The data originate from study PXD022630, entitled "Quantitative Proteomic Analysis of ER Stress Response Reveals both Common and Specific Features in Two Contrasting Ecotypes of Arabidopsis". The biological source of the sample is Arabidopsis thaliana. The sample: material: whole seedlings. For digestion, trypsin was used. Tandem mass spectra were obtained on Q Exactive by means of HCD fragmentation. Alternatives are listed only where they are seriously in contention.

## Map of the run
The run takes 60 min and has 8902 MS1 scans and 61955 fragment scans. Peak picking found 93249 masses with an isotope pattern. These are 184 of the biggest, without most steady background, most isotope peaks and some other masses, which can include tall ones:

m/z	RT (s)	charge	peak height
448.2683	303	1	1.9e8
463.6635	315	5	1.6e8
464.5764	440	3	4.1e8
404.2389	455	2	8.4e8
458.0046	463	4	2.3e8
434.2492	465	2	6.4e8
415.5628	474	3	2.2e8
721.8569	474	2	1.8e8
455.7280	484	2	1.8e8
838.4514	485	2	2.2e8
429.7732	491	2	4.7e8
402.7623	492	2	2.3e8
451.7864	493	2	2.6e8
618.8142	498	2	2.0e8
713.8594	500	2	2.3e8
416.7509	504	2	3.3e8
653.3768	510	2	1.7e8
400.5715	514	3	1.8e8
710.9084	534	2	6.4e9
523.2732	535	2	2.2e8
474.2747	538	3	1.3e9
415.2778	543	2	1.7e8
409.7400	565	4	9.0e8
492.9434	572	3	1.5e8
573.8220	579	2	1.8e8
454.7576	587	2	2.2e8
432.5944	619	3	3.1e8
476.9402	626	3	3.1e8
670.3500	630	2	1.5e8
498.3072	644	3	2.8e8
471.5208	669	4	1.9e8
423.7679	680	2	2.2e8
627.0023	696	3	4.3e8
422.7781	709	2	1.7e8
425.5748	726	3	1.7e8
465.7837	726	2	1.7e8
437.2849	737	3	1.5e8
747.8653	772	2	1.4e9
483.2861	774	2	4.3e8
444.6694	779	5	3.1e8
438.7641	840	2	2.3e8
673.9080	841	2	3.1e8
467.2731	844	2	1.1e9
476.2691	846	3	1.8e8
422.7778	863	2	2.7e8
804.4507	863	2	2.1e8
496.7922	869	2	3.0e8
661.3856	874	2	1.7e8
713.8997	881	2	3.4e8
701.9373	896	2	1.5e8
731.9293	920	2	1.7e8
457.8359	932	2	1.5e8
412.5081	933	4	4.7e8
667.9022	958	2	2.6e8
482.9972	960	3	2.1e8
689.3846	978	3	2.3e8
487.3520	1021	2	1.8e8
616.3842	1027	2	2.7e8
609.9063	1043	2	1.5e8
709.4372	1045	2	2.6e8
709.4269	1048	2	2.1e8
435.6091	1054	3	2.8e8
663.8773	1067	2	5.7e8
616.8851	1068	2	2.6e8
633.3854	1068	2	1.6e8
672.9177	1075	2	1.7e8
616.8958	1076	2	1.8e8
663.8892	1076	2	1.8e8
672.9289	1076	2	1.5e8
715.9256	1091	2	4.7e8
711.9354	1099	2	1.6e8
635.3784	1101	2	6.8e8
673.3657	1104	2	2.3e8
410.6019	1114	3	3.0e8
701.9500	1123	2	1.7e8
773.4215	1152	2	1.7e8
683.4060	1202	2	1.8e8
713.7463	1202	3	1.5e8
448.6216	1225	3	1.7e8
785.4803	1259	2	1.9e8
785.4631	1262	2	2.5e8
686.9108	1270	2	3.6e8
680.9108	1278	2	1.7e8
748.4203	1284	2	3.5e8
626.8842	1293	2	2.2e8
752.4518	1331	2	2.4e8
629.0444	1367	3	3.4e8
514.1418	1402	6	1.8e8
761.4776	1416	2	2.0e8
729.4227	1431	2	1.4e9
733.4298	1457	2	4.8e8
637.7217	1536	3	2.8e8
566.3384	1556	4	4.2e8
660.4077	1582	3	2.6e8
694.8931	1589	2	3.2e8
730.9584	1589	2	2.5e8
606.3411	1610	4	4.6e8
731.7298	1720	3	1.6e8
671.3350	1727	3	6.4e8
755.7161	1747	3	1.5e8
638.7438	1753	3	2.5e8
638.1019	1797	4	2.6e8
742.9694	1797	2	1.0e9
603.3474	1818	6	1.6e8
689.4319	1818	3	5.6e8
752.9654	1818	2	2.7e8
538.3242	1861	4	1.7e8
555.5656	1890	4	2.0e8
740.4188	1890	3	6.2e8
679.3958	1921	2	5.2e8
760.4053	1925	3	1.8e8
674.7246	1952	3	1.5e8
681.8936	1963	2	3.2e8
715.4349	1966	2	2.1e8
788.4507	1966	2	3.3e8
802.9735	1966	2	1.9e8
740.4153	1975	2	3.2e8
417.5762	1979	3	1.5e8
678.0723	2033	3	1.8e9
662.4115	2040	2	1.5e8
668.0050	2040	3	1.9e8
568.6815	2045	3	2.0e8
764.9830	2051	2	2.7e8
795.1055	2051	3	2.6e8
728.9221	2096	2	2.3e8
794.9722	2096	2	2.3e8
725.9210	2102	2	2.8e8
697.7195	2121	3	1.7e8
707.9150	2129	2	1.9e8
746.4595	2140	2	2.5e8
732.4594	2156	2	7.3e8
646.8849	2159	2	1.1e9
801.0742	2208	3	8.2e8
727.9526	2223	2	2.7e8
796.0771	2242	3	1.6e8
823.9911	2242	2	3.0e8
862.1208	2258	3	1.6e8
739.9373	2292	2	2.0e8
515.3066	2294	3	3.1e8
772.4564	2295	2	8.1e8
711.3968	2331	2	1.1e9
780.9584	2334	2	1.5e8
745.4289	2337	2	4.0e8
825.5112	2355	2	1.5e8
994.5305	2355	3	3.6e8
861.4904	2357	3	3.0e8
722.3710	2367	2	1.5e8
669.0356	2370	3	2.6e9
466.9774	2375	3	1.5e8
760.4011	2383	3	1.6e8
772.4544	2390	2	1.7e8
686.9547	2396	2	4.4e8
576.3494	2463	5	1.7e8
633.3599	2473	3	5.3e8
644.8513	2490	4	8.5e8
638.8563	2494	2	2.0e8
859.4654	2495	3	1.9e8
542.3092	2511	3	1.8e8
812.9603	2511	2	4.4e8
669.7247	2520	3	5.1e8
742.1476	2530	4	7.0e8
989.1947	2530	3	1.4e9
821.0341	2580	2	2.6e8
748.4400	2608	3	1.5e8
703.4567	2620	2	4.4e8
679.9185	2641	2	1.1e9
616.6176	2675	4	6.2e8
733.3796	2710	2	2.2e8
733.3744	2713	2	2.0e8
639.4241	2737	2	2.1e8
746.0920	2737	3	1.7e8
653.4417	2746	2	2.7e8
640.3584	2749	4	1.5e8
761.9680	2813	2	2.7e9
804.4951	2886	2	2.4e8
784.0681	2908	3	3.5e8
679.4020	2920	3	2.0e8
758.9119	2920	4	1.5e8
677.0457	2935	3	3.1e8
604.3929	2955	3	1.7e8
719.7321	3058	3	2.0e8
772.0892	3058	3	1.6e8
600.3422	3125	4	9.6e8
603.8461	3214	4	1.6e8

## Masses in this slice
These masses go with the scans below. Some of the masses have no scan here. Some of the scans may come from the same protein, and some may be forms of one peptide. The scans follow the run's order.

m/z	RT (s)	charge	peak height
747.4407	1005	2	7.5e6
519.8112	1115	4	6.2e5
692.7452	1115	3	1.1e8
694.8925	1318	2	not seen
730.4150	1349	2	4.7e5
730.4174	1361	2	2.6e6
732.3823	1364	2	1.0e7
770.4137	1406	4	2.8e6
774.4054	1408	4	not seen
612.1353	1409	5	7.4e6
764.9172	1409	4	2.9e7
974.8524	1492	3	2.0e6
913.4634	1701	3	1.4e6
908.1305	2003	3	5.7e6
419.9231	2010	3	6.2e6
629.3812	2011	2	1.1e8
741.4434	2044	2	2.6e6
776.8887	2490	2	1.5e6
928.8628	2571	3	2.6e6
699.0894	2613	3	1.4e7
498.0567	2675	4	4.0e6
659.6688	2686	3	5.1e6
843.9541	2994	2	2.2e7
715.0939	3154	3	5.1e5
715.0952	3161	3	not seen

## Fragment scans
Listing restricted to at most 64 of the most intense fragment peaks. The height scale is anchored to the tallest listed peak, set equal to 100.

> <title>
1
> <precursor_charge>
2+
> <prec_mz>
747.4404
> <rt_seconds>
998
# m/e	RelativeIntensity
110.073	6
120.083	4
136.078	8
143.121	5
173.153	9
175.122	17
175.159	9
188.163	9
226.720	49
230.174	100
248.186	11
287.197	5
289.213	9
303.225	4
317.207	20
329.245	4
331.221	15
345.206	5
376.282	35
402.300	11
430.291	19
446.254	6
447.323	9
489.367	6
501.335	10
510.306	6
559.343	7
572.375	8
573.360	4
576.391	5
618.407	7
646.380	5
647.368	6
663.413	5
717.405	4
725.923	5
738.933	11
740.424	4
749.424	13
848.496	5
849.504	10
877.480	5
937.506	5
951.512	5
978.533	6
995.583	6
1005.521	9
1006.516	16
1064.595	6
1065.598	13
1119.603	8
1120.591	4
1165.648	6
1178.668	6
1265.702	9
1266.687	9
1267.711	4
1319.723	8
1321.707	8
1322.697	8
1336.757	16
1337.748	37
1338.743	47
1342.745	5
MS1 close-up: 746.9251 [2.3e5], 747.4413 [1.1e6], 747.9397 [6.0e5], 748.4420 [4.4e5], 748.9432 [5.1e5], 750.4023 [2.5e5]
Matched peaks:
376.282 y1
489.367 y2
618.407 y3
848.496 y5
1064.595 y7
317.207 b1
430.291 b2
646.380 b4
1005.521 b7
289.213 a1
402.300 a2
738.933 p-NH3++
230.174 tag ion
Plausible peptides:
  [TMT6plex]-SISETEELK[TMT6plex], fairly high, 90%
Source protein: Phragmoplastin DRP1C (DRP1C, Q8LF21) (or a close relative)

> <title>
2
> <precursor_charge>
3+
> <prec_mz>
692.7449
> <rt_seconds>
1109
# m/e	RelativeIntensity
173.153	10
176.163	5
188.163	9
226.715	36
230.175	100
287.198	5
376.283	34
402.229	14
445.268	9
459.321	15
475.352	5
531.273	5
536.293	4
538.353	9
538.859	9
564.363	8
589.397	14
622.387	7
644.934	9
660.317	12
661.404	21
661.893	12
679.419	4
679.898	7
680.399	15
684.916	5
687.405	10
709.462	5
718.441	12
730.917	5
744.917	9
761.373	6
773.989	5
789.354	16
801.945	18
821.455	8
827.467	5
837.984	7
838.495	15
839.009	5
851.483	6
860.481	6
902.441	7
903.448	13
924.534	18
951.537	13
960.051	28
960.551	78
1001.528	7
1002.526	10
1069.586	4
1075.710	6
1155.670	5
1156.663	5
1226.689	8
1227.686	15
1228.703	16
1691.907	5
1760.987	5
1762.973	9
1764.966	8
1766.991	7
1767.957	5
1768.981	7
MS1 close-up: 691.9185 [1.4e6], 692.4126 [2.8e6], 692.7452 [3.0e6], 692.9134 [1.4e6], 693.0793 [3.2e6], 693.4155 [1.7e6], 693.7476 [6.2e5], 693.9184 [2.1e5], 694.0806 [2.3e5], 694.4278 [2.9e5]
Matched peaks:
376.283 y1
475.352 y2
589.397 y3
718.441 y4
1075.710 y5
538.353 y5++
837.984 y10++
287.198 b1
402.229 b2
531.273 b3
660.317 b4
789.354 b5
902.441 b6
1001.528 b7
679.898 b8++
761.373 a5
230.175 tag ion
538.859 y5++ 13C
Plausible peptides:
  [TMT6plex]-GDEEELVK[TMT6plex]ENVK[TMT6plex], high, 99%
Source protein: Oxygen-evolving enhancer protein 1-1, chloroplastic (PSBO1, P23321)

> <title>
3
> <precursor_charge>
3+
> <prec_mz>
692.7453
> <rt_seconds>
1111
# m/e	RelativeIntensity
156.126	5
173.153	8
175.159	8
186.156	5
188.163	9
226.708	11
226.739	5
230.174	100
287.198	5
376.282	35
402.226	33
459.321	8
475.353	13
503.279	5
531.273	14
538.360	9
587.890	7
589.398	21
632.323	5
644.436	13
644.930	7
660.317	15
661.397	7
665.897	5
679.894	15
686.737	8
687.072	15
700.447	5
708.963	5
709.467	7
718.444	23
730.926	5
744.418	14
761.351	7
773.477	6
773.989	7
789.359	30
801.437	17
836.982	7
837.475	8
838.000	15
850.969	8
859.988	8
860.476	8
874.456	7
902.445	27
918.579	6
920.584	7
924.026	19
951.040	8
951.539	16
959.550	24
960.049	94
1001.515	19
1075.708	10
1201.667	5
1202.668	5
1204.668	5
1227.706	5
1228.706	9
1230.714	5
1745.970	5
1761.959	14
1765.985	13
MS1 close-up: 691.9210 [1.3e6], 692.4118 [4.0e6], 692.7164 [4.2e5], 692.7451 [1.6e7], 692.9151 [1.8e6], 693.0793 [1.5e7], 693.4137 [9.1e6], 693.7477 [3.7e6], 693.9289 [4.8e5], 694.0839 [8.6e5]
Same precursor as scan 2 and at about the same time. Recurring here: that scan's b8++, y1, y2, y3, y4, y5, y5++ and y10++.
Matched peaks:
376.282 y1
475.353 y2
589.398 y3
718.444 y4
1075.708 y5
538.360 y5++
587.890 y6++
644.436 y7++
708.963 y8++
773.477 y9++
838.000 y10++
287.198 b1
402.226 b2
531.273 b3
660.317 b4
789.359 b5
902.445 b6
1001.515 b7
679.894 b8++
744.418 b9++
801.437 b10++
850.969 b11++
503.279 a3
632.323 a4
874.456 a6
686.737 p-H2O+++
687.072 p-NH3+++
230.174 tag ion
644.930 y7++ 13C
709.467 y8++ 13C
773.989 y9++ 13C
Plausible peptides:
  [TMT6plex]-GDEEELVK[TMT6plex]ENVK[TMT6plex], high, 99%
Source protein: Oxygen-evolving enhancer protein 1-1, chloroplastic (PSBO1, P23321)

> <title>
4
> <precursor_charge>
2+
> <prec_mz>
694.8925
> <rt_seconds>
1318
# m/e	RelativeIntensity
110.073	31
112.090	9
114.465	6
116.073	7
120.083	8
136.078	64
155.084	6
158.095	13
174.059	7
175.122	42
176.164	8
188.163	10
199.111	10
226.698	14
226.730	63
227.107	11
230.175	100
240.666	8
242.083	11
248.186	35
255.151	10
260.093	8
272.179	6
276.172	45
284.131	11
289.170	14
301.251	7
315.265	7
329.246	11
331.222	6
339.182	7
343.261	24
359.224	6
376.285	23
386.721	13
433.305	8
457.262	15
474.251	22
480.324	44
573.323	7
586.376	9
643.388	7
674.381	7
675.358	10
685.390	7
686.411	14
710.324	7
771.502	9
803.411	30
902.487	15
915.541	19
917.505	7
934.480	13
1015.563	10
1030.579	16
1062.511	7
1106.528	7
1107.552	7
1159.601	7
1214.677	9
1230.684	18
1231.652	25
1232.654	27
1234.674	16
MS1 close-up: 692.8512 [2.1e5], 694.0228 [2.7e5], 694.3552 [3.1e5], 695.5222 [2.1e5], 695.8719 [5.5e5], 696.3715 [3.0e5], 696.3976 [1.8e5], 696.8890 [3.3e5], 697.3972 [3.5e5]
Matched peaks:
175.122 y1
586.376 y5
915.541 y8
1030.579 y9
359.224 b1
474.251 b2
573.323 b3
674.381 b4
803.411 b5
902.487 b6
1015.563 b7
1214.677 b9
158.095 y1-NH3
331.222 a1
112.090 Imm-R-NH3
230.175 tag ion
Plausible peptides:
  [TMT6plex]-EDVTEVLQAR, high, 99%
Source protein: Metal tolerance protein C2 (MTPC2, Q6ICY4)

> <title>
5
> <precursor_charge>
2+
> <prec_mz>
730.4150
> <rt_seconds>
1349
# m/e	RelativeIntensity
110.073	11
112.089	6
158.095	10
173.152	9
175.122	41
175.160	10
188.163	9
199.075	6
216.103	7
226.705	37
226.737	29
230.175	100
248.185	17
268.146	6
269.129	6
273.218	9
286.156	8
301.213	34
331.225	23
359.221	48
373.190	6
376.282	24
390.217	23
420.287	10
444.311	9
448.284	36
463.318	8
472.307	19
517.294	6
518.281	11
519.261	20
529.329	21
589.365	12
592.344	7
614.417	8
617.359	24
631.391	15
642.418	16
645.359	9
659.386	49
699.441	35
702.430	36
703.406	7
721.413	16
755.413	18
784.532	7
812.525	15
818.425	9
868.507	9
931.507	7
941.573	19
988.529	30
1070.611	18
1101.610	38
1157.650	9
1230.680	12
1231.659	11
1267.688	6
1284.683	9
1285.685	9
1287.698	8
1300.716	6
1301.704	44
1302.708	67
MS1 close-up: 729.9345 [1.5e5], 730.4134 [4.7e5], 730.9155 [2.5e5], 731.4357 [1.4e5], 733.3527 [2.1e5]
Matched peaks:
175.122 y1
390.217 y3
519.261 y4
818.425 y7
931.507 y8
988.529 y9
1101.610 y10
359.221 b1
472.307 b2
529.329 b3
642.418 b4
699.441 b5
812.525 b6
941.573 b7
1070.611 b8
1157.650 b9
158.095 y1-NH3
286.156 y2-NH3
373.190 y3-NH3
1267.688 b10-H2O
331.225 a1
444.311 a2
614.417 a4
784.532 a6
721.413 p-H2O++
112.089 Imm-R-NH3
230.175 tag ion
Plausible peptides:
  [TMT6plex]-ELGLGLEESQR, high, 99%
Source protein: UDP-glycosyltransferase 73C1 (UGT73C1, Q9ZQ99) (or a close relative)

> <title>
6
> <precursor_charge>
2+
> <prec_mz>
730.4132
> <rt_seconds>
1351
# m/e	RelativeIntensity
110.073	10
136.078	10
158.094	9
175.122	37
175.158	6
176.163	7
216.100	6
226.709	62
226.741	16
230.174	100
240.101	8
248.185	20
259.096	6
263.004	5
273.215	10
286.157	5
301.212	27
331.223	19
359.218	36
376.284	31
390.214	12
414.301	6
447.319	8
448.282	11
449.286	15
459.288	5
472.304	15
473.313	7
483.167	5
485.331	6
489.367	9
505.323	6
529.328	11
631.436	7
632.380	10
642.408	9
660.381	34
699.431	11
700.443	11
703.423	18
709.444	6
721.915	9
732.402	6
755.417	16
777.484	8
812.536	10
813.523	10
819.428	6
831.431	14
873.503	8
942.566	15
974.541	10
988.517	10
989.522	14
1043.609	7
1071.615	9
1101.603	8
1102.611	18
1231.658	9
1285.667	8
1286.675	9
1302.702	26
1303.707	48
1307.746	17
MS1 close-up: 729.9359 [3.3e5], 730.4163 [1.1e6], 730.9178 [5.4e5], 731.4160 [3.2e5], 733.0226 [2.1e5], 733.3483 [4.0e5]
The same precursor as scan 5 and at about the same time. The peaks in common include scan 5's b2, b3, b4, b5, y1, y3, y9 and y10.
Matched peaks:
175.122 y1
390.214 y3
988.517 y9
1101.603 y10
359.218 b1
472.304 b2
529.328 b3
642.408 b4
699.431 b5
158.094 y1-NH3
286.157 y2-NH3
331.223 a1
230.174 tag ion
473.313 b2 13C
Plausible peptides:
  [TMT6plex]-ELGLGLEESQR, high, 99%
Source protein: UDP-glycosyltransferase 73C1 (UGT73C1, Q9ZQ99) (or a close relative)

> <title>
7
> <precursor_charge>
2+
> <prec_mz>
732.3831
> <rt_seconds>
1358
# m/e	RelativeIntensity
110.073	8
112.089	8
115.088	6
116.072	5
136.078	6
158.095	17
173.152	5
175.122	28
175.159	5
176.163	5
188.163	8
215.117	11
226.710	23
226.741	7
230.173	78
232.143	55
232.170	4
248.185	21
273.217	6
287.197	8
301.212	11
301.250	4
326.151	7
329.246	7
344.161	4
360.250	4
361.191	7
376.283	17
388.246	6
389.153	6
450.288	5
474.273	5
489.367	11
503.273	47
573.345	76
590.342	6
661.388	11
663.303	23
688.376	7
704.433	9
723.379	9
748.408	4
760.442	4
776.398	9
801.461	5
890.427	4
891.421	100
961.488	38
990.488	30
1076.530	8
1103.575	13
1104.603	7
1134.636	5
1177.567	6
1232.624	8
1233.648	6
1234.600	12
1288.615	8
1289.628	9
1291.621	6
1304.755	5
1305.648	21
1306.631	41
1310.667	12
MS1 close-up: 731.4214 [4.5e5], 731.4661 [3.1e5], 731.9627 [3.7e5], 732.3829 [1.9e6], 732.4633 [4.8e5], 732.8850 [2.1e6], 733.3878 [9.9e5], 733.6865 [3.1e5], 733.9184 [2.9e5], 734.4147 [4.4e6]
Matched peaks:
175.122 y1
232.143 y2
361.191 y3
474.273 y4
573.345 y5
688.376 y6
801.461 y7
961.488 y8
1076.530 y9
1177.567 y10
287.197 b1
388.246 b2
503.273 b3
663.303 b4
776.398 b5
891.421 b6
990.488 b7
1103.575 b8
1232.624 b9
1289.628 b10
158.095 y1-NH3
215.117 y2-NH3
344.161 y3-NH3
360.250 a2
748.408 a5
723.379 p-H2O++
389.153 int DC[Carbamidomethyl]L
112.089 Imm-R-NH3
230.173 tag ion
1233.648 b9 13C
Plausible peptides:
  [TMT6plex]-GTDC[Carbamidomethyl]LDVLEGR, high, 99%
Source protein: Phragmoplastin DRP1C (DRP1C, Q8LF21)

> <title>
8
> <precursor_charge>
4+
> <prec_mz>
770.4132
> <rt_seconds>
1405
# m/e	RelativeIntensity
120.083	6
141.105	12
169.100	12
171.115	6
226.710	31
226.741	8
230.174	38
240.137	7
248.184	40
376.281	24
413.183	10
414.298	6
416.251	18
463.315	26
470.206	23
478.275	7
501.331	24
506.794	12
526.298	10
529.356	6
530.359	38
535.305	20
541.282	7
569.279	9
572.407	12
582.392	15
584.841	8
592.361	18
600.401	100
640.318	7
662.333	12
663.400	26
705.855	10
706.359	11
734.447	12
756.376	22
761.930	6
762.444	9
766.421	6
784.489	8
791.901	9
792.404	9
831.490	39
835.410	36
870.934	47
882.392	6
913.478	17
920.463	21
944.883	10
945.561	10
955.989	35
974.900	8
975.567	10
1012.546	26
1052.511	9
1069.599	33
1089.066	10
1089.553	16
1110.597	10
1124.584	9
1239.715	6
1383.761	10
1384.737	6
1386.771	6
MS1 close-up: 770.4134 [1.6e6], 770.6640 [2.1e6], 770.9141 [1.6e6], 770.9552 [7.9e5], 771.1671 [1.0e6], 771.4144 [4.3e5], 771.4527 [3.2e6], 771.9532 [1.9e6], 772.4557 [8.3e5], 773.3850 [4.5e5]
Matched peaks: none
Plausible peptides: no peptide assigned

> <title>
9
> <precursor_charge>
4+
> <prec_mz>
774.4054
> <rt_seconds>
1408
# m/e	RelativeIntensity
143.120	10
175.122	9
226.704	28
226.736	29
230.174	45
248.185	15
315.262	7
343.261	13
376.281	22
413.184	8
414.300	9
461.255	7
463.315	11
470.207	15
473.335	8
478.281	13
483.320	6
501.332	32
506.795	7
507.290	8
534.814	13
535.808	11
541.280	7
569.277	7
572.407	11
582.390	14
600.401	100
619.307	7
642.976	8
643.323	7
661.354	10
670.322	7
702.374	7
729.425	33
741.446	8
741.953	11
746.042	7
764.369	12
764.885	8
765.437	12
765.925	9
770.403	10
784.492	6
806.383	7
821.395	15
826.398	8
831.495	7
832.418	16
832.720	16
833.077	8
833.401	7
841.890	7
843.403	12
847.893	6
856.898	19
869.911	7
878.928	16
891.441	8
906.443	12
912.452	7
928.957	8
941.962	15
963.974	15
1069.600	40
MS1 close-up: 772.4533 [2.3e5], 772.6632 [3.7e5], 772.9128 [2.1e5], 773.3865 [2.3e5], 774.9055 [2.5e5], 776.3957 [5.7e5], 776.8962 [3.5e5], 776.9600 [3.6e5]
Matched peaks:
376.281 y1
463.315 y2
670.322 y14++
764.369 y16++
843.403 y18++
878.928 y19++
963.974 y21++
343.261 b1
414.300 b2
501.332 b3
600.401 b4
784.492 b6
1069.600 b11
869.911 y19-H2O++
483.320 b3-H2O
582.390 b4-H2O
315.262 a1
473.335 a3
572.407 a4
413.184 int PSGGGG
230.174 tag ion
Plausible peptides:
  [TMT6plex]-LASVPSGGGGGVAVASATSGGGGGGGAPAAESK[TMT6plex], carrying a calcium ion in place of two protons (+37.947 Da) at an undetermined site, low, 40%
  other, low, 60%
Source protein: Large ribosomal subunit protein P2z (RPP2A, P51407), if the peptide is right

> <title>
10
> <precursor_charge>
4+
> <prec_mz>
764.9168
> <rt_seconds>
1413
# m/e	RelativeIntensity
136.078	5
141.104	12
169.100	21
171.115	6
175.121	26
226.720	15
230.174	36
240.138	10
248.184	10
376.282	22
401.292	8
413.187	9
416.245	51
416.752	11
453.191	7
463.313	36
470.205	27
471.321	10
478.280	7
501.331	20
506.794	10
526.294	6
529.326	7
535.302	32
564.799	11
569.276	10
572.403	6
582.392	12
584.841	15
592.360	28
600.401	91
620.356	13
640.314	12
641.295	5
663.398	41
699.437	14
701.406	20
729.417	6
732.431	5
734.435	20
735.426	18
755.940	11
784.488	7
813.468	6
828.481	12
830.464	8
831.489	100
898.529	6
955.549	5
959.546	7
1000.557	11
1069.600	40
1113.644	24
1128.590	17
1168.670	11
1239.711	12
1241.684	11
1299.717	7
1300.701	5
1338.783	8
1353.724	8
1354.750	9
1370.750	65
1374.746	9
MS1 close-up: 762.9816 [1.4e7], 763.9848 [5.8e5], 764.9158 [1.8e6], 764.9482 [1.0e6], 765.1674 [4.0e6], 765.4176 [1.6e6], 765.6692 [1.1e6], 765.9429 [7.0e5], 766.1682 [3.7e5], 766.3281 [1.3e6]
Matched peaks:
376.282 y1
463.313 y2
592.360 y3
663.398 y4
734.435 y5
831.489 y6
416.245 y6++
959.546 y8
501.331 b3
600.401 b4
784.488 b6
898.529 b8
955.549 b9
1069.600 b11
1168.670 b12
1239.711 b13
1338.783 b14
582.392 b4-H2O
572.403 a4
141.104 int AP-CO
169.100 int AP
171.115 int VA
240.138 int APA
413.187 int PSGGGG
230.174 tag ion
416.752 y6++ 13C
735.426 y5 13C
Plausible peptides:
  [TMT6plex]-LASVPSGGGGGVAVASATSGGGGGGGAPAAESK[TMT6plex], high, 99%
Source protein: Large ribosomal subunit protein P2z (RPP2A, P51407)

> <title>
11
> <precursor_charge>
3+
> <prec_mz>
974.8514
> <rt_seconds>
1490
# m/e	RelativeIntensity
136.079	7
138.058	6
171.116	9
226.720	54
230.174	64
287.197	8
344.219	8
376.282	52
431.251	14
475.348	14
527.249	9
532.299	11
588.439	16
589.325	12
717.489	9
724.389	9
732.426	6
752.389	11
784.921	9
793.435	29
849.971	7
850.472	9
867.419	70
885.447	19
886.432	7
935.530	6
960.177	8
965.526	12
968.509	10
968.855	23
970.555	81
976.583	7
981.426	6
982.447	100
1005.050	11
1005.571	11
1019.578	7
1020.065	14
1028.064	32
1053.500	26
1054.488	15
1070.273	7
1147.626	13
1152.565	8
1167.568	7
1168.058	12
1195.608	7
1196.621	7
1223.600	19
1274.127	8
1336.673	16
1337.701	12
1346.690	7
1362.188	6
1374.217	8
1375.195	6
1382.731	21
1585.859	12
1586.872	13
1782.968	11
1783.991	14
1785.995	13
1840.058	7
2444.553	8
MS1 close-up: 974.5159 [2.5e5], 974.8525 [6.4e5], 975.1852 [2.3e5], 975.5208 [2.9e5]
Matched peaks:
376.282 y1
475.348 y2
588.439 y3
717.489 y4
1147.626 y8
1585.859 y13
793.435 y13++
849.971 y14++
970.555 y17++
1028.064 y18++
1195.608 y21++
287.197 b1
344.219 b2
431.251 b3
532.299 b4
589.325 b5
752.389 b6
867.419 b7
982.447 b8
1053.500 b9
1152.565 b10
1223.600 b11
1336.673 b12
1167.568 b22++
784.921 y13-NH3++
724.389 a6
968.509 p-H2O+++
968.855 p-NH3+++
171.116 int AV
136.079 Imm-Y
230.174 tag ion
850.472 y14++ 13C
1054.488 b9 13C
1168.058 b22++ 13C
1586.872 y13 13C
Plausible peptides:
  [TMT6plex]-GGSTGYDN[Deamidated]AVALPAGGRGDEEELVK[TMT6plex] as its M+1 isotope, fairly high, 90%
Source protein: Oxygen-evolving enhancer protein 1-1, chloroplastic (PSBO1, P23321)

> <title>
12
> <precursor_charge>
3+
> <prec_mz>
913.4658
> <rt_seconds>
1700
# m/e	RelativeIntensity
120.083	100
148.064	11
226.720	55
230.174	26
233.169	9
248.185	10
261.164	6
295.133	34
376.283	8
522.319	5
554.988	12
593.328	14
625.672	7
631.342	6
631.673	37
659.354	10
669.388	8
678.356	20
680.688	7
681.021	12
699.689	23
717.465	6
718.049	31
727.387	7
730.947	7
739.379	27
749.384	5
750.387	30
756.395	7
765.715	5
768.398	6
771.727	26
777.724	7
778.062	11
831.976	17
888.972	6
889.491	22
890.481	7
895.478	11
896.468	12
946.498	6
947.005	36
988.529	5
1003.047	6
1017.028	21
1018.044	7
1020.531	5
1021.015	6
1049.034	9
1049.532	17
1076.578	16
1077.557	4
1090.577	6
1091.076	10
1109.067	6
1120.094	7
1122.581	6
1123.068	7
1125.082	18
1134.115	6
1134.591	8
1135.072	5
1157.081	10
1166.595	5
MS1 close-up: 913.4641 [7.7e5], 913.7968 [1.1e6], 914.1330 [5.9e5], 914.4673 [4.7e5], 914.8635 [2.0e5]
Matched peaks:
148.064 y1
295.133 y2
730.947 b6++
831.976 b8++
889.491 b9++
947.005 b10++
1020.531 b11++
1049.034 b12++
1122.581 b13++
1157.081 b14-H2O++
120.083 Imm-F
230.174 tag ion
1049.532 b12++ 13C
1123.068 b13++ 13C
Plausible peptides:
  [TMT6plex]-K[TMT6plex]EEK[TMT6plex]EESDDDM[Oxidation]GFSLFE, high, 99%
Source protein: Large ribosomal subunit protein P2z (RPP2A, P51407) (or a close relative)

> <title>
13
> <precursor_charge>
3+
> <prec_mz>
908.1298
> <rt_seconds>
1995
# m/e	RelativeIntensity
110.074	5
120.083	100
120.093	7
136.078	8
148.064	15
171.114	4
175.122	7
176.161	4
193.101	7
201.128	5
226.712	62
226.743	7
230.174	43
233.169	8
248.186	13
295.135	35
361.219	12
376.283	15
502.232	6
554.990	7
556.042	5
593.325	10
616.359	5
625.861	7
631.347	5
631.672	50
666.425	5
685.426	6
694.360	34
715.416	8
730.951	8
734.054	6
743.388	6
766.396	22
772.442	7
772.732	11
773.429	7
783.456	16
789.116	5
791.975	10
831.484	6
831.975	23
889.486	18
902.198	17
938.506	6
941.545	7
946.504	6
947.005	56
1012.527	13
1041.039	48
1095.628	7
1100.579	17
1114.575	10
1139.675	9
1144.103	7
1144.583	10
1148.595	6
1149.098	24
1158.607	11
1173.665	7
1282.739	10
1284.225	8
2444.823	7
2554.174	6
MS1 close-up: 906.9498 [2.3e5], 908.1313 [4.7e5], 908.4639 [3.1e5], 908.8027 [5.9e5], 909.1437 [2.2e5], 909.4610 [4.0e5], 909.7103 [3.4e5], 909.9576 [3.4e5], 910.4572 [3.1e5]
Relative to scan 12, the neutral mass is about 16.01 Da lighter. Recurring here: that scan's b6++, b8++, b9++, b10++, y1 and y2. Shifted by that mass, divided by the ion's charge: scan 12's b11++ to 1012.527, b12++ to 1041.039, b13++ to 1114.575.
Matched peaks:
148.064 y1
295.135 y2
666.425 b5++
730.951 b6++
831.975 b8++
889.486 b9++
947.005 b10++
1012.527 b11++
1041.039 b12++
1114.575 b13++
938.506 b10-NH3++
1149.098 b14-H2O++
616.359 int EEK[TMT6plex]
120.083 Imm-F
230.174 tag ion
Plausible peptides:
  [TMT6plex]-K[TMT6plex]EEK[TMT6plex]EESDDDMGFSLFE, high, 99%
Source protein: Large ribosomal subunit protein P2z (RPP2A, P51407) (or a close relative)

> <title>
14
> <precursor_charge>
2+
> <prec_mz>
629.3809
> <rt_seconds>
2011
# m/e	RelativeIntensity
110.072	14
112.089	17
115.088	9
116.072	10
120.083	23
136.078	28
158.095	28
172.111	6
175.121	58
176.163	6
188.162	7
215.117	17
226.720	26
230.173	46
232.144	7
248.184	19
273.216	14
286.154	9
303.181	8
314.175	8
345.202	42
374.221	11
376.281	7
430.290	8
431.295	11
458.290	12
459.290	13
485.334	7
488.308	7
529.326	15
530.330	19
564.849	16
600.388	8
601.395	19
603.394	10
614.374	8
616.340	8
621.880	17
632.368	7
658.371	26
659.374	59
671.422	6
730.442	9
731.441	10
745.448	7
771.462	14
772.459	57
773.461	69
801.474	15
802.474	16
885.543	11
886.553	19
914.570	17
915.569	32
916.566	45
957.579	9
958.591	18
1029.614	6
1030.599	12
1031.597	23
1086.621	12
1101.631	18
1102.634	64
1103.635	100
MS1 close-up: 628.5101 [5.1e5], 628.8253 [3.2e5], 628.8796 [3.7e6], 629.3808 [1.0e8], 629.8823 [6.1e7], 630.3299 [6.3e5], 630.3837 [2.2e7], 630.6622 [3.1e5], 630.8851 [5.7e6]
Matched peaks:
175.121 y1
232.144 y2
303.181 y3
374.221 y4
600.388 y6
345.202 b1
458.290 b2
529.326 b3
658.371 b4
771.462 b5
158.095 y1-NH3
215.117 y2-NH3
286.154 y3-NH3
430.290 a2
314.175 int LAE
112.089 Imm-R-NH3
230.173 tag ion
Plausible peptides:
  [TMT6plex]-DLAELIAAGR, high, 99%
Source protein: Large ribosomal subunit protein P2z (RPP2A, P51407) (or a close relative)

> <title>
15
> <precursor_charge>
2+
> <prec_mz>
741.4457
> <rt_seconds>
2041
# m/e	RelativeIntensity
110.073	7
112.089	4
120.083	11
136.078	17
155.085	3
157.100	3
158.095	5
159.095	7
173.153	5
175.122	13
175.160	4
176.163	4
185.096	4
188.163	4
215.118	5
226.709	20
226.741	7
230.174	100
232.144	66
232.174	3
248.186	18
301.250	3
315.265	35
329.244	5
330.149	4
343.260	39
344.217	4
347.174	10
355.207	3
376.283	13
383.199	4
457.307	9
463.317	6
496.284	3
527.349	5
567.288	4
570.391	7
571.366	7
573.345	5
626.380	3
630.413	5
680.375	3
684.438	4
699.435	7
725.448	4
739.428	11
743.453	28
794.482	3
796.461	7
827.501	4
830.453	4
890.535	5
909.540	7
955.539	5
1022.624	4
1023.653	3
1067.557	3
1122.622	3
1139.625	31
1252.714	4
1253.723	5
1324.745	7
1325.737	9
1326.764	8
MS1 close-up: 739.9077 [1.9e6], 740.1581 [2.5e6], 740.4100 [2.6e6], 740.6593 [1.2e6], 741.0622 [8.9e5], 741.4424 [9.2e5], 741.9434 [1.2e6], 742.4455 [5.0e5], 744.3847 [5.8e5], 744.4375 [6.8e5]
Matched peaks:
175.122 y1
232.144 y2
347.174 y3
573.345 y5
743.453 y7
955.539 y9
1139.625 y11
343.260 b1
527.349 b3
739.428 b5
796.461 b6
909.540 b7
1022.624 b8
158.095 y1-NH3
215.118 y2-NH3
330.149 y3-NH3
315.265 a1
157.100 int PS-CO
185.096 int PS
383.199 int PDGI
496.284 int PDGIL
567.288 int PSPDGI
112.089 Imm-R-NH3
230.174 tag ion
Plausible peptides:
  [TMT6plex]-LPSPDGILIN[Deamidated]GR, high, 99%
Source protein: SKS6 (AXX17_At1g38570, A0A178W7S3)

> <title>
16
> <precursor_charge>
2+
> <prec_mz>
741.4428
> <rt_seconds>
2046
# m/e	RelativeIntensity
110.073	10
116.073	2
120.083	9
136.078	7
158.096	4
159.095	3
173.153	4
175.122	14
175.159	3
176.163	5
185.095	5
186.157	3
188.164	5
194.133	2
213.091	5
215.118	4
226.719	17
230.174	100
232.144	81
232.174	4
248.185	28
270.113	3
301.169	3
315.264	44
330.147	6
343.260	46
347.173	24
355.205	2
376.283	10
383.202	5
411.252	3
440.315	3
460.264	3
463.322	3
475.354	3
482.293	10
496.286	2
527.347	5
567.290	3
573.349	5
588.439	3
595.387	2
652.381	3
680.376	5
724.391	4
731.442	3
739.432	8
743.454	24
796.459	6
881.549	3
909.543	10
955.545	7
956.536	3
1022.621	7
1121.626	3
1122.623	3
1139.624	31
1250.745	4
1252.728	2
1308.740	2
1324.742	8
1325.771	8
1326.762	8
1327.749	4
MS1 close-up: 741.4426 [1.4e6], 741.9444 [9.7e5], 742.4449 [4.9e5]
The same precursor as scan 15 and at about the same time. Recurring here: that scan's b8, y1, y2, y3, y5, y7, y9 and y11.
Matched peaks:
175.122 y1
232.144 y2
347.173 y3
460.264 y4
573.349 y5
743.454 y7
955.545 y9
1139.624 y11
343.260 b1
440.315 b2
527.347 b3
739.432 b5
796.459 b6
909.543 b7
1022.621 b8
1250.745 b10
158.096 y1-NH3
215.118 y2-NH3
330.147 y3-NH3
1121.626 y11-H2O
315.264 a1
881.549 a7
185.095 int PS
213.091 int PD
270.113 int PDG
383.202 int PDGI
496.286 int PDGIL
567.290 int PSPDGI
230.174 tag ion
956.536 y9 13C
1122.623 y11-H2O 13C
Plausible peptides:
  [TMT6plex]-LPSPDGILIN[Deamidated]GR, high, 99%
Source protein: SKS6 (AXX17_At1g38570, A0A178W7S3)

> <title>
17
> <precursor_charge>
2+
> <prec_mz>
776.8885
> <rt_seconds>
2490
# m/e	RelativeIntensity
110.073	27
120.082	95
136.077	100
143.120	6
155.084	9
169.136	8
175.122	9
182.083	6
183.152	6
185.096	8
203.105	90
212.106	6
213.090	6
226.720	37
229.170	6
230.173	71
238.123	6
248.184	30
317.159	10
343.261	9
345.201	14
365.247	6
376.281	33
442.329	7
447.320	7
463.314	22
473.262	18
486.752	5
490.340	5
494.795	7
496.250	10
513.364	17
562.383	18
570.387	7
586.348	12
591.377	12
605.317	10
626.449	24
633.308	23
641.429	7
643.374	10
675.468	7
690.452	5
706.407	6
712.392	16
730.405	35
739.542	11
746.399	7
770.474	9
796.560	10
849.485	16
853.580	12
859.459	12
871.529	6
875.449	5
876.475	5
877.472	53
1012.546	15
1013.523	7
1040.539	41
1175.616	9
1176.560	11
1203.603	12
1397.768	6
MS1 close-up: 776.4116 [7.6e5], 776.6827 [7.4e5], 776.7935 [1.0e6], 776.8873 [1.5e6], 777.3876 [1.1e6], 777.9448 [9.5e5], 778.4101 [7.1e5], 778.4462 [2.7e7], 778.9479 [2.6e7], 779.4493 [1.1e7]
Matched peaks:
203.105 y2
345.201 b1
473.262 b2
586.348 b3
643.374 b4
730.405 b5
877.472 b6
1040.539 b7
1203.603 b8
185.096 y2-H2O
712.392 b5-H2O
859.459 b6-H2O
849.485 a6
1012.546 a7
1175.616 a8
120.082 Imm-F
136.077 Imm-Y
230.173 tag ion
Plausible peptides:
  [TMT6plex]-DQIGSFYYFPS, high, 99%
Source protein: SKS6 (AXX17_At1g38570, A0A178W7S3)

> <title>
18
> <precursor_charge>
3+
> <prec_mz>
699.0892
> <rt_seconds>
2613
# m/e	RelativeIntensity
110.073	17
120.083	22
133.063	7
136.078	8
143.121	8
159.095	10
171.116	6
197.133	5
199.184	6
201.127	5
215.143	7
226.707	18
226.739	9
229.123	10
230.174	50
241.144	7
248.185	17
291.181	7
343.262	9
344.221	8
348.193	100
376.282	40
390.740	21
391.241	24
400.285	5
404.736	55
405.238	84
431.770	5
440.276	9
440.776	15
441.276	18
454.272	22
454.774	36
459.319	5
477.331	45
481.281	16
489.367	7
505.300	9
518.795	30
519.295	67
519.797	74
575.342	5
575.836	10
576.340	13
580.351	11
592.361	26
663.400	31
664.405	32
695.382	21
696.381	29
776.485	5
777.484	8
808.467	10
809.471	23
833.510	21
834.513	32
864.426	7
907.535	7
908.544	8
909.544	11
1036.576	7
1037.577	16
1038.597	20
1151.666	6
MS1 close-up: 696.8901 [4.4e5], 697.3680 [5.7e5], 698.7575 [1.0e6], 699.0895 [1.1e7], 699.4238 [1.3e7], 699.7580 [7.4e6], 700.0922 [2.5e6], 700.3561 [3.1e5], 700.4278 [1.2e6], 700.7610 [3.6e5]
Matched peaks:
376.282 y1
477.331 y2
592.361 y3
663.400 y4
776.485 y5
833.510 y6
344.221 b1
481.281 b2
241.144 b2++
580.351 b3
695.382 b4
348.193 b4++
808.467 b5
404.736 b5++
907.535 b6
454.272 b6++
1036.576 b7
518.795 b7++
575.342 b8++
459.319 y2-H2O
110.073 Imm-H
230.174 tag ion
Plausible peptides:
  [TMT6plex]-NHVDLVELLGIADTK[TMT6plex], high, 99%
Source protein: Serine--tRNA ligase, cytoplasmic (At5g27470, Q39230)

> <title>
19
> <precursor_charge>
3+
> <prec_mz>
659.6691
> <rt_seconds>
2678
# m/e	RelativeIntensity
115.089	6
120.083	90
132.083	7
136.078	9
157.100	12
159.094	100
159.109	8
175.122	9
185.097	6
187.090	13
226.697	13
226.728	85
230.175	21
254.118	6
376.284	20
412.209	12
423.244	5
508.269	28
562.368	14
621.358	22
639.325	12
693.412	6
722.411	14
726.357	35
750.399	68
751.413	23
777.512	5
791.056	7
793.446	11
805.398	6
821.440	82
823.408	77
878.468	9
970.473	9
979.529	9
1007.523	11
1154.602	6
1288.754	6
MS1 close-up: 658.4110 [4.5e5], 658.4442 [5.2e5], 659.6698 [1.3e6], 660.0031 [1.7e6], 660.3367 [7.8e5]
Matched peaks:
175.122 y1
423.244 y3
639.325 y5
726.357 y6
823.408 y7
412.209 y7++
970.473 y8
508.269 b2
621.358 b3
750.399 b4
821.440 b5
1007.523 b6
1154.602 b7
805.398 y7-H2O
722.411 a4
793.446 a5
979.529 a6
157.100 int PS-CO
185.097 int PS
120.083 Imm-F
136.078 Imm-Y
159.094 Imm-W
230.175 tag ion
751.413 b4 13C
Plausible peptides:
  [TMT6plex]-YDLEAWFPSSETFR, high, 99%
Source protein: Serine--tRNA ligase, cytoplasmic (At5g27470, Q39230)

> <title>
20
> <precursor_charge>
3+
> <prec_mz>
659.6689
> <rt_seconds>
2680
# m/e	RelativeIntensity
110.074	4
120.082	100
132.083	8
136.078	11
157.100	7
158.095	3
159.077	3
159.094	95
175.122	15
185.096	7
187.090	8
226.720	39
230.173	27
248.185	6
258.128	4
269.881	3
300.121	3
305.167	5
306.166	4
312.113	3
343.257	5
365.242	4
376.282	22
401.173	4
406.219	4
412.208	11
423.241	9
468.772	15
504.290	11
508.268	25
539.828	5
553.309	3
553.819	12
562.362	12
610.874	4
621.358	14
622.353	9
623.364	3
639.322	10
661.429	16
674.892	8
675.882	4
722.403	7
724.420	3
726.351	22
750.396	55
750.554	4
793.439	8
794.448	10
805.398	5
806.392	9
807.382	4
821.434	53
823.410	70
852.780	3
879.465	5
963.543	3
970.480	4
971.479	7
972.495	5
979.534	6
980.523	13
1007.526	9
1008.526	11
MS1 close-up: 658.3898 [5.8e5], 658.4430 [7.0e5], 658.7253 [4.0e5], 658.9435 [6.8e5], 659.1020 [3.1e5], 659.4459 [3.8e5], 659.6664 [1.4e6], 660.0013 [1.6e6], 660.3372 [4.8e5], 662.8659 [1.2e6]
Same precursor as scan 19 and at about the same time. Recurring here: scan 19's b6, y1, y3, y5, y6, y7, y7++ and y8.
Matched peaks:
175.122 y1
423.241 y3
639.322 y5
726.351 y6
823.410 y7
412.208 y7++
970.480 y8
508.268 b2
621.358 b3
750.396 b4
821.434 b5
1007.526 b6
158.095 y1-NH3
305.167 y2-NH3
406.219 y3-NH3
805.398 y7-H2O
806.392 y7-NH3
365.242 a1
722.403 a4
793.439 a5
979.534 a6
157.100 int PS-CO
185.096 int PS
258.128 int AW
401.173 int PSSE
120.082 Imm-F
136.078 Imm-Y
159.094 Imm-W
230.173 tag ion
622.353 b3 13C
623.364 b3 13C2
807.382 y7-NH3 13C
1008.526 b6 13C
Plausible peptides:
  [TMT6plex]-YDLEAWFPSSETFR, high, 99%
Source protein: Serine--tRNA ligase, cytoplasmic (At5g27470, Q39230)

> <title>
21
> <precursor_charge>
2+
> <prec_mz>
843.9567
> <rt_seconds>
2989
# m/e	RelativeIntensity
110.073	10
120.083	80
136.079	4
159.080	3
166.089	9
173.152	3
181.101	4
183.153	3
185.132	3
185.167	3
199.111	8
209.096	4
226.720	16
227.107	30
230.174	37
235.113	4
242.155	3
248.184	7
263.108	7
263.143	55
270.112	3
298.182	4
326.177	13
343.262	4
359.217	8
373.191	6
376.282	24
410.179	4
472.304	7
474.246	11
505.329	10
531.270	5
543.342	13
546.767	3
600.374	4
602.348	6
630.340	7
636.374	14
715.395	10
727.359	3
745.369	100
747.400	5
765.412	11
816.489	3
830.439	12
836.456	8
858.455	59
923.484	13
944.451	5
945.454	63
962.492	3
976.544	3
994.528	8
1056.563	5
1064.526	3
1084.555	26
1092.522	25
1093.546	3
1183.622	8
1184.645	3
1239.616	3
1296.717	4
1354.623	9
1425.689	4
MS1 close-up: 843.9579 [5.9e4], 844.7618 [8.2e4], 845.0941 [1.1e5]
Matched peaks:
166.089 y1
263.143 y2
359.217 b1
474.246 b2
531.270 b3
630.340 b4
745.369 b5
858.455 b6
1084.555 b8
1183.622 b9
1296.717 b10
373.191 y3-H2O
727.359 b5-H2O
602.348 a4
1056.563 a8
199.111 int PE-CO
209.096 int PE-H2O
227.107 int PE
242.155 int LQ
326.177 int DIP
120.083 Imm-F
230.174 tag ion
1184.645 b9 13C
Plausible peptides:
  [TMT6plex]-EDGVDIPEVLQPF, high, 99%
Source protein: Serine--tRNA ligase, cytoplasmic (At5g27470, Q39230)

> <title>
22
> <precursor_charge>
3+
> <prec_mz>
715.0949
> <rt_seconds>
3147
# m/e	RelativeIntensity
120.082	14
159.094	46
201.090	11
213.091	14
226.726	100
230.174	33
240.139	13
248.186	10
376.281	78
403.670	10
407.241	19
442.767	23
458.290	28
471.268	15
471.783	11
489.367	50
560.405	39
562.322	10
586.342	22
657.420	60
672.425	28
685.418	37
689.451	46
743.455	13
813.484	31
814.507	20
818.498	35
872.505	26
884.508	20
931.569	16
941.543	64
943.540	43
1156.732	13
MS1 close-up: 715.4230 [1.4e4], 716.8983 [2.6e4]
Matched peaks:
376.281 y1
489.367 y2
560.405 y3
689.451 y4
818.498 y5
931.569 y6
458.290 b2
586.342 b3
685.418 b4
813.484 b5
884.508 b6
941.543 b7
672.425 y4-NH3
657.420 a4
201.090 int EA
230.174 tag ion
Plausible peptides:
  [TMT6plex]-LN[Deamidated]QVQAGLSALEEALK[TMT6plex], fairly high, 95%
Source protein: Protein MET1, chloroplastic (MET1, Q94BS2)

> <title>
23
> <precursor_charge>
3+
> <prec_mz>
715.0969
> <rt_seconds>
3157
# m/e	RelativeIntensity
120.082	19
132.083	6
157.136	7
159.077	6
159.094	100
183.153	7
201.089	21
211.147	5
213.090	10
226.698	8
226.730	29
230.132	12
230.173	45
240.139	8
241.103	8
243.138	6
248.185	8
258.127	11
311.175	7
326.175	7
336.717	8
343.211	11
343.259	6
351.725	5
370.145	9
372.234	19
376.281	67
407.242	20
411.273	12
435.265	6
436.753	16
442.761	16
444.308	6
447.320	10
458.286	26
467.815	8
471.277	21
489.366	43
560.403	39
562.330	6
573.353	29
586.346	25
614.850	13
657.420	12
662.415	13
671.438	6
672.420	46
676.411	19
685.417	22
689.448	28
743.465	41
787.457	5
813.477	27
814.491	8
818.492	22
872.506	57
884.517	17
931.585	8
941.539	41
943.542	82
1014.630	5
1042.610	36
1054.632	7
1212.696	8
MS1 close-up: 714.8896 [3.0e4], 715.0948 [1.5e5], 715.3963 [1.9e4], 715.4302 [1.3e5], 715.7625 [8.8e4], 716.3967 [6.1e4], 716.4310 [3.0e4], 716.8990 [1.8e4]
The same precursor as scan 22 and at about the same time. The peaks in common include scan 22's b6, b7, y1, y2, y3, y4, y5 and y6.
Matched peaks:
376.281 y1
489.366 y2
560.403 y3
689.448 y4
818.492 y5
931.585 y6
343.259 b1
458.286 b2
586.346 b3
685.417 b4
813.477 b5
884.517 b6
941.539 b7
1054.632 b8
1212.696 b10
671.438 y4-H2O
672.420 y4-NH3
336.717 y4-NH3++
657.420 a4
230.173 tag ion
814.491 b5 13C
Plausible peptides:
  [TMT6plex]-LN[Deamidated]QVQAGLSALEEALK[TMT6plex], high, 98%
Source protein: Protein MET1, chloroplastic (MET1, Q94BS2)

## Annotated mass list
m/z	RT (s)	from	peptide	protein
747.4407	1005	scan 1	[TMT6plex]-SISETEELK[TMT6plex]	DRP1C (or a close relative)
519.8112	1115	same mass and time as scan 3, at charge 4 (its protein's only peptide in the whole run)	[TMT6plex]-GDEEELVK[TMT6plex]ENVK[TMT6plex]	PSBO1 (rests on one peptide)
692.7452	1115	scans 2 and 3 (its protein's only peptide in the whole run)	[TMT6plex]-GDEEELVK[TMT6plex]ENVK[TMT6plex]	PSBO1 (rests on one peptide)
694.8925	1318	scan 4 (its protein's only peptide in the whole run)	[TMT6plex]-EDVTEVLQAR	MTPC2 (rests on one peptide)
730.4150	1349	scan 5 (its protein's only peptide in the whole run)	[TMT6plex]-ELGLGLEESQR	UGT73C1 (or a close relative) (rests on one peptide)
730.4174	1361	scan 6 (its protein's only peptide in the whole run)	[TMT6plex]-ELGLGLEESQR	UGT73C1 (or a close relative) (rests on one peptide)
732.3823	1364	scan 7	[TMT6plex]-GTDC[Carbamidomethyl]LDVLEGR	DRP1C
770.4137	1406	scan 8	unlabelled	-
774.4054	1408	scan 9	[TMT6plex]-LASVPSGGGGGVAVASATSGGGGGGGAPAAESK[TMT6plex] with a calcium ion in place of two protons (+37.947 Da) (unlocalised) (only a guess)	RPP2A, if the peptide is right
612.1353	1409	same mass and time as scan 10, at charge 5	[TMT6plex]-LASVPSGGGGGVAVASATSGGGGGGGAPAAESK[TMT6plex]	RPP2A
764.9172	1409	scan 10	[TMT6plex]-LASVPSGGGGGVAVASATSGGGGGGGAPAAESK[TMT6plex]	RPP2A
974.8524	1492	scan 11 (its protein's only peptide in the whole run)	[TMT6plex]-GGSTGYDN[Deamidated]AVALPAGGRGDEEELVK[TMT6plex] as its M+1 isotope	PSBO1 (rests on one peptide)
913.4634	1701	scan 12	[TMT6plex]-K[TMT6plex]EEK[TMT6plex]EESDDDM[Oxidation]GFSLFE	RPP2A (or a close relative)
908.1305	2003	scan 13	[TMT6plex]-K[TMT6plex]EEK[TMT6plex]EESDDDMGFSLFE	RPP2A (or a close relative)
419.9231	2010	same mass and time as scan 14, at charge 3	[TMT6plex]-DLAELIAAGR	RPP2A (or a close relative)
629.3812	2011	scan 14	[TMT6plex]-DLAELIAAGR	RPP2A (or a close relative)
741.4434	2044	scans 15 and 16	[TMT6plex]-LPSPDGILIN[Deamidated]GR	SKS6 (A0A178W7S3)
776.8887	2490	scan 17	[TMT6plex]-DQIGSFYYFPS	SKS6 (A0A178W7S3)
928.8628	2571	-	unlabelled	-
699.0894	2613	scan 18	[TMT6plex]-NHVDLVELLGIADTK[TMT6plex]	At5g27470
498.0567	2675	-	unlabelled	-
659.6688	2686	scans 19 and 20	[TMT6plex]-YDLEAWFPSSETFR	At5g27470
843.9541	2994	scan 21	[TMT6plex]-EDGVDIPEVLQPF	At5g27470
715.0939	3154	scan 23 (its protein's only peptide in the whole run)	[TMT6plex]-LN[Deamidated]QVQAGLSALEEALK[TMT6plex]	MET1 (rests on one peptide)
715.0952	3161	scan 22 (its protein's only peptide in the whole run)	[TMT6plex]-LN[Deamidated]QVQAGLSALEEALK[TMT6plex]	MET1 (rests on one peptide)

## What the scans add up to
- Scans 1 and 7: 2 peptides of Phragmoplastin DRP1C (DRP1C, Q8LF21). These scans cover residues 220-230 and 441-449 of its 614 residues. 1 of the peptides could also come from a close relative.
- Scans 2, 3 and 11: 2 peptides of Oxygen-evolving enhancer protein 1-1, chloroplastic (PSBO1, P23321). These scans cover residues 248-276 of its 332 residues.
- Scans 10, 12, 13 and 14: 3 peptides of Large ribosomal subunit protein P2z (RPP2A, P51407). These scans cover residues 50-59, 62-94 and 99-115 of its 115 residues. 2 of the peptides could also come from a close relative. Scan 9 may belong here too.
- Scans 15, 16 and 17: 2 peptides of SKS6 (AXX17_At1g38570, A0A178W7S3). These scans cover residues 120-130 and 187-198 of its 542 residues.
- Scans 18, 19, 20 and 21: 3 peptides of Serine--tRNA ligase, cytoplasmic (At5g27470, Q39230). These scans cover residues 145-159, 344-357 and 414-426 of its 451 residues.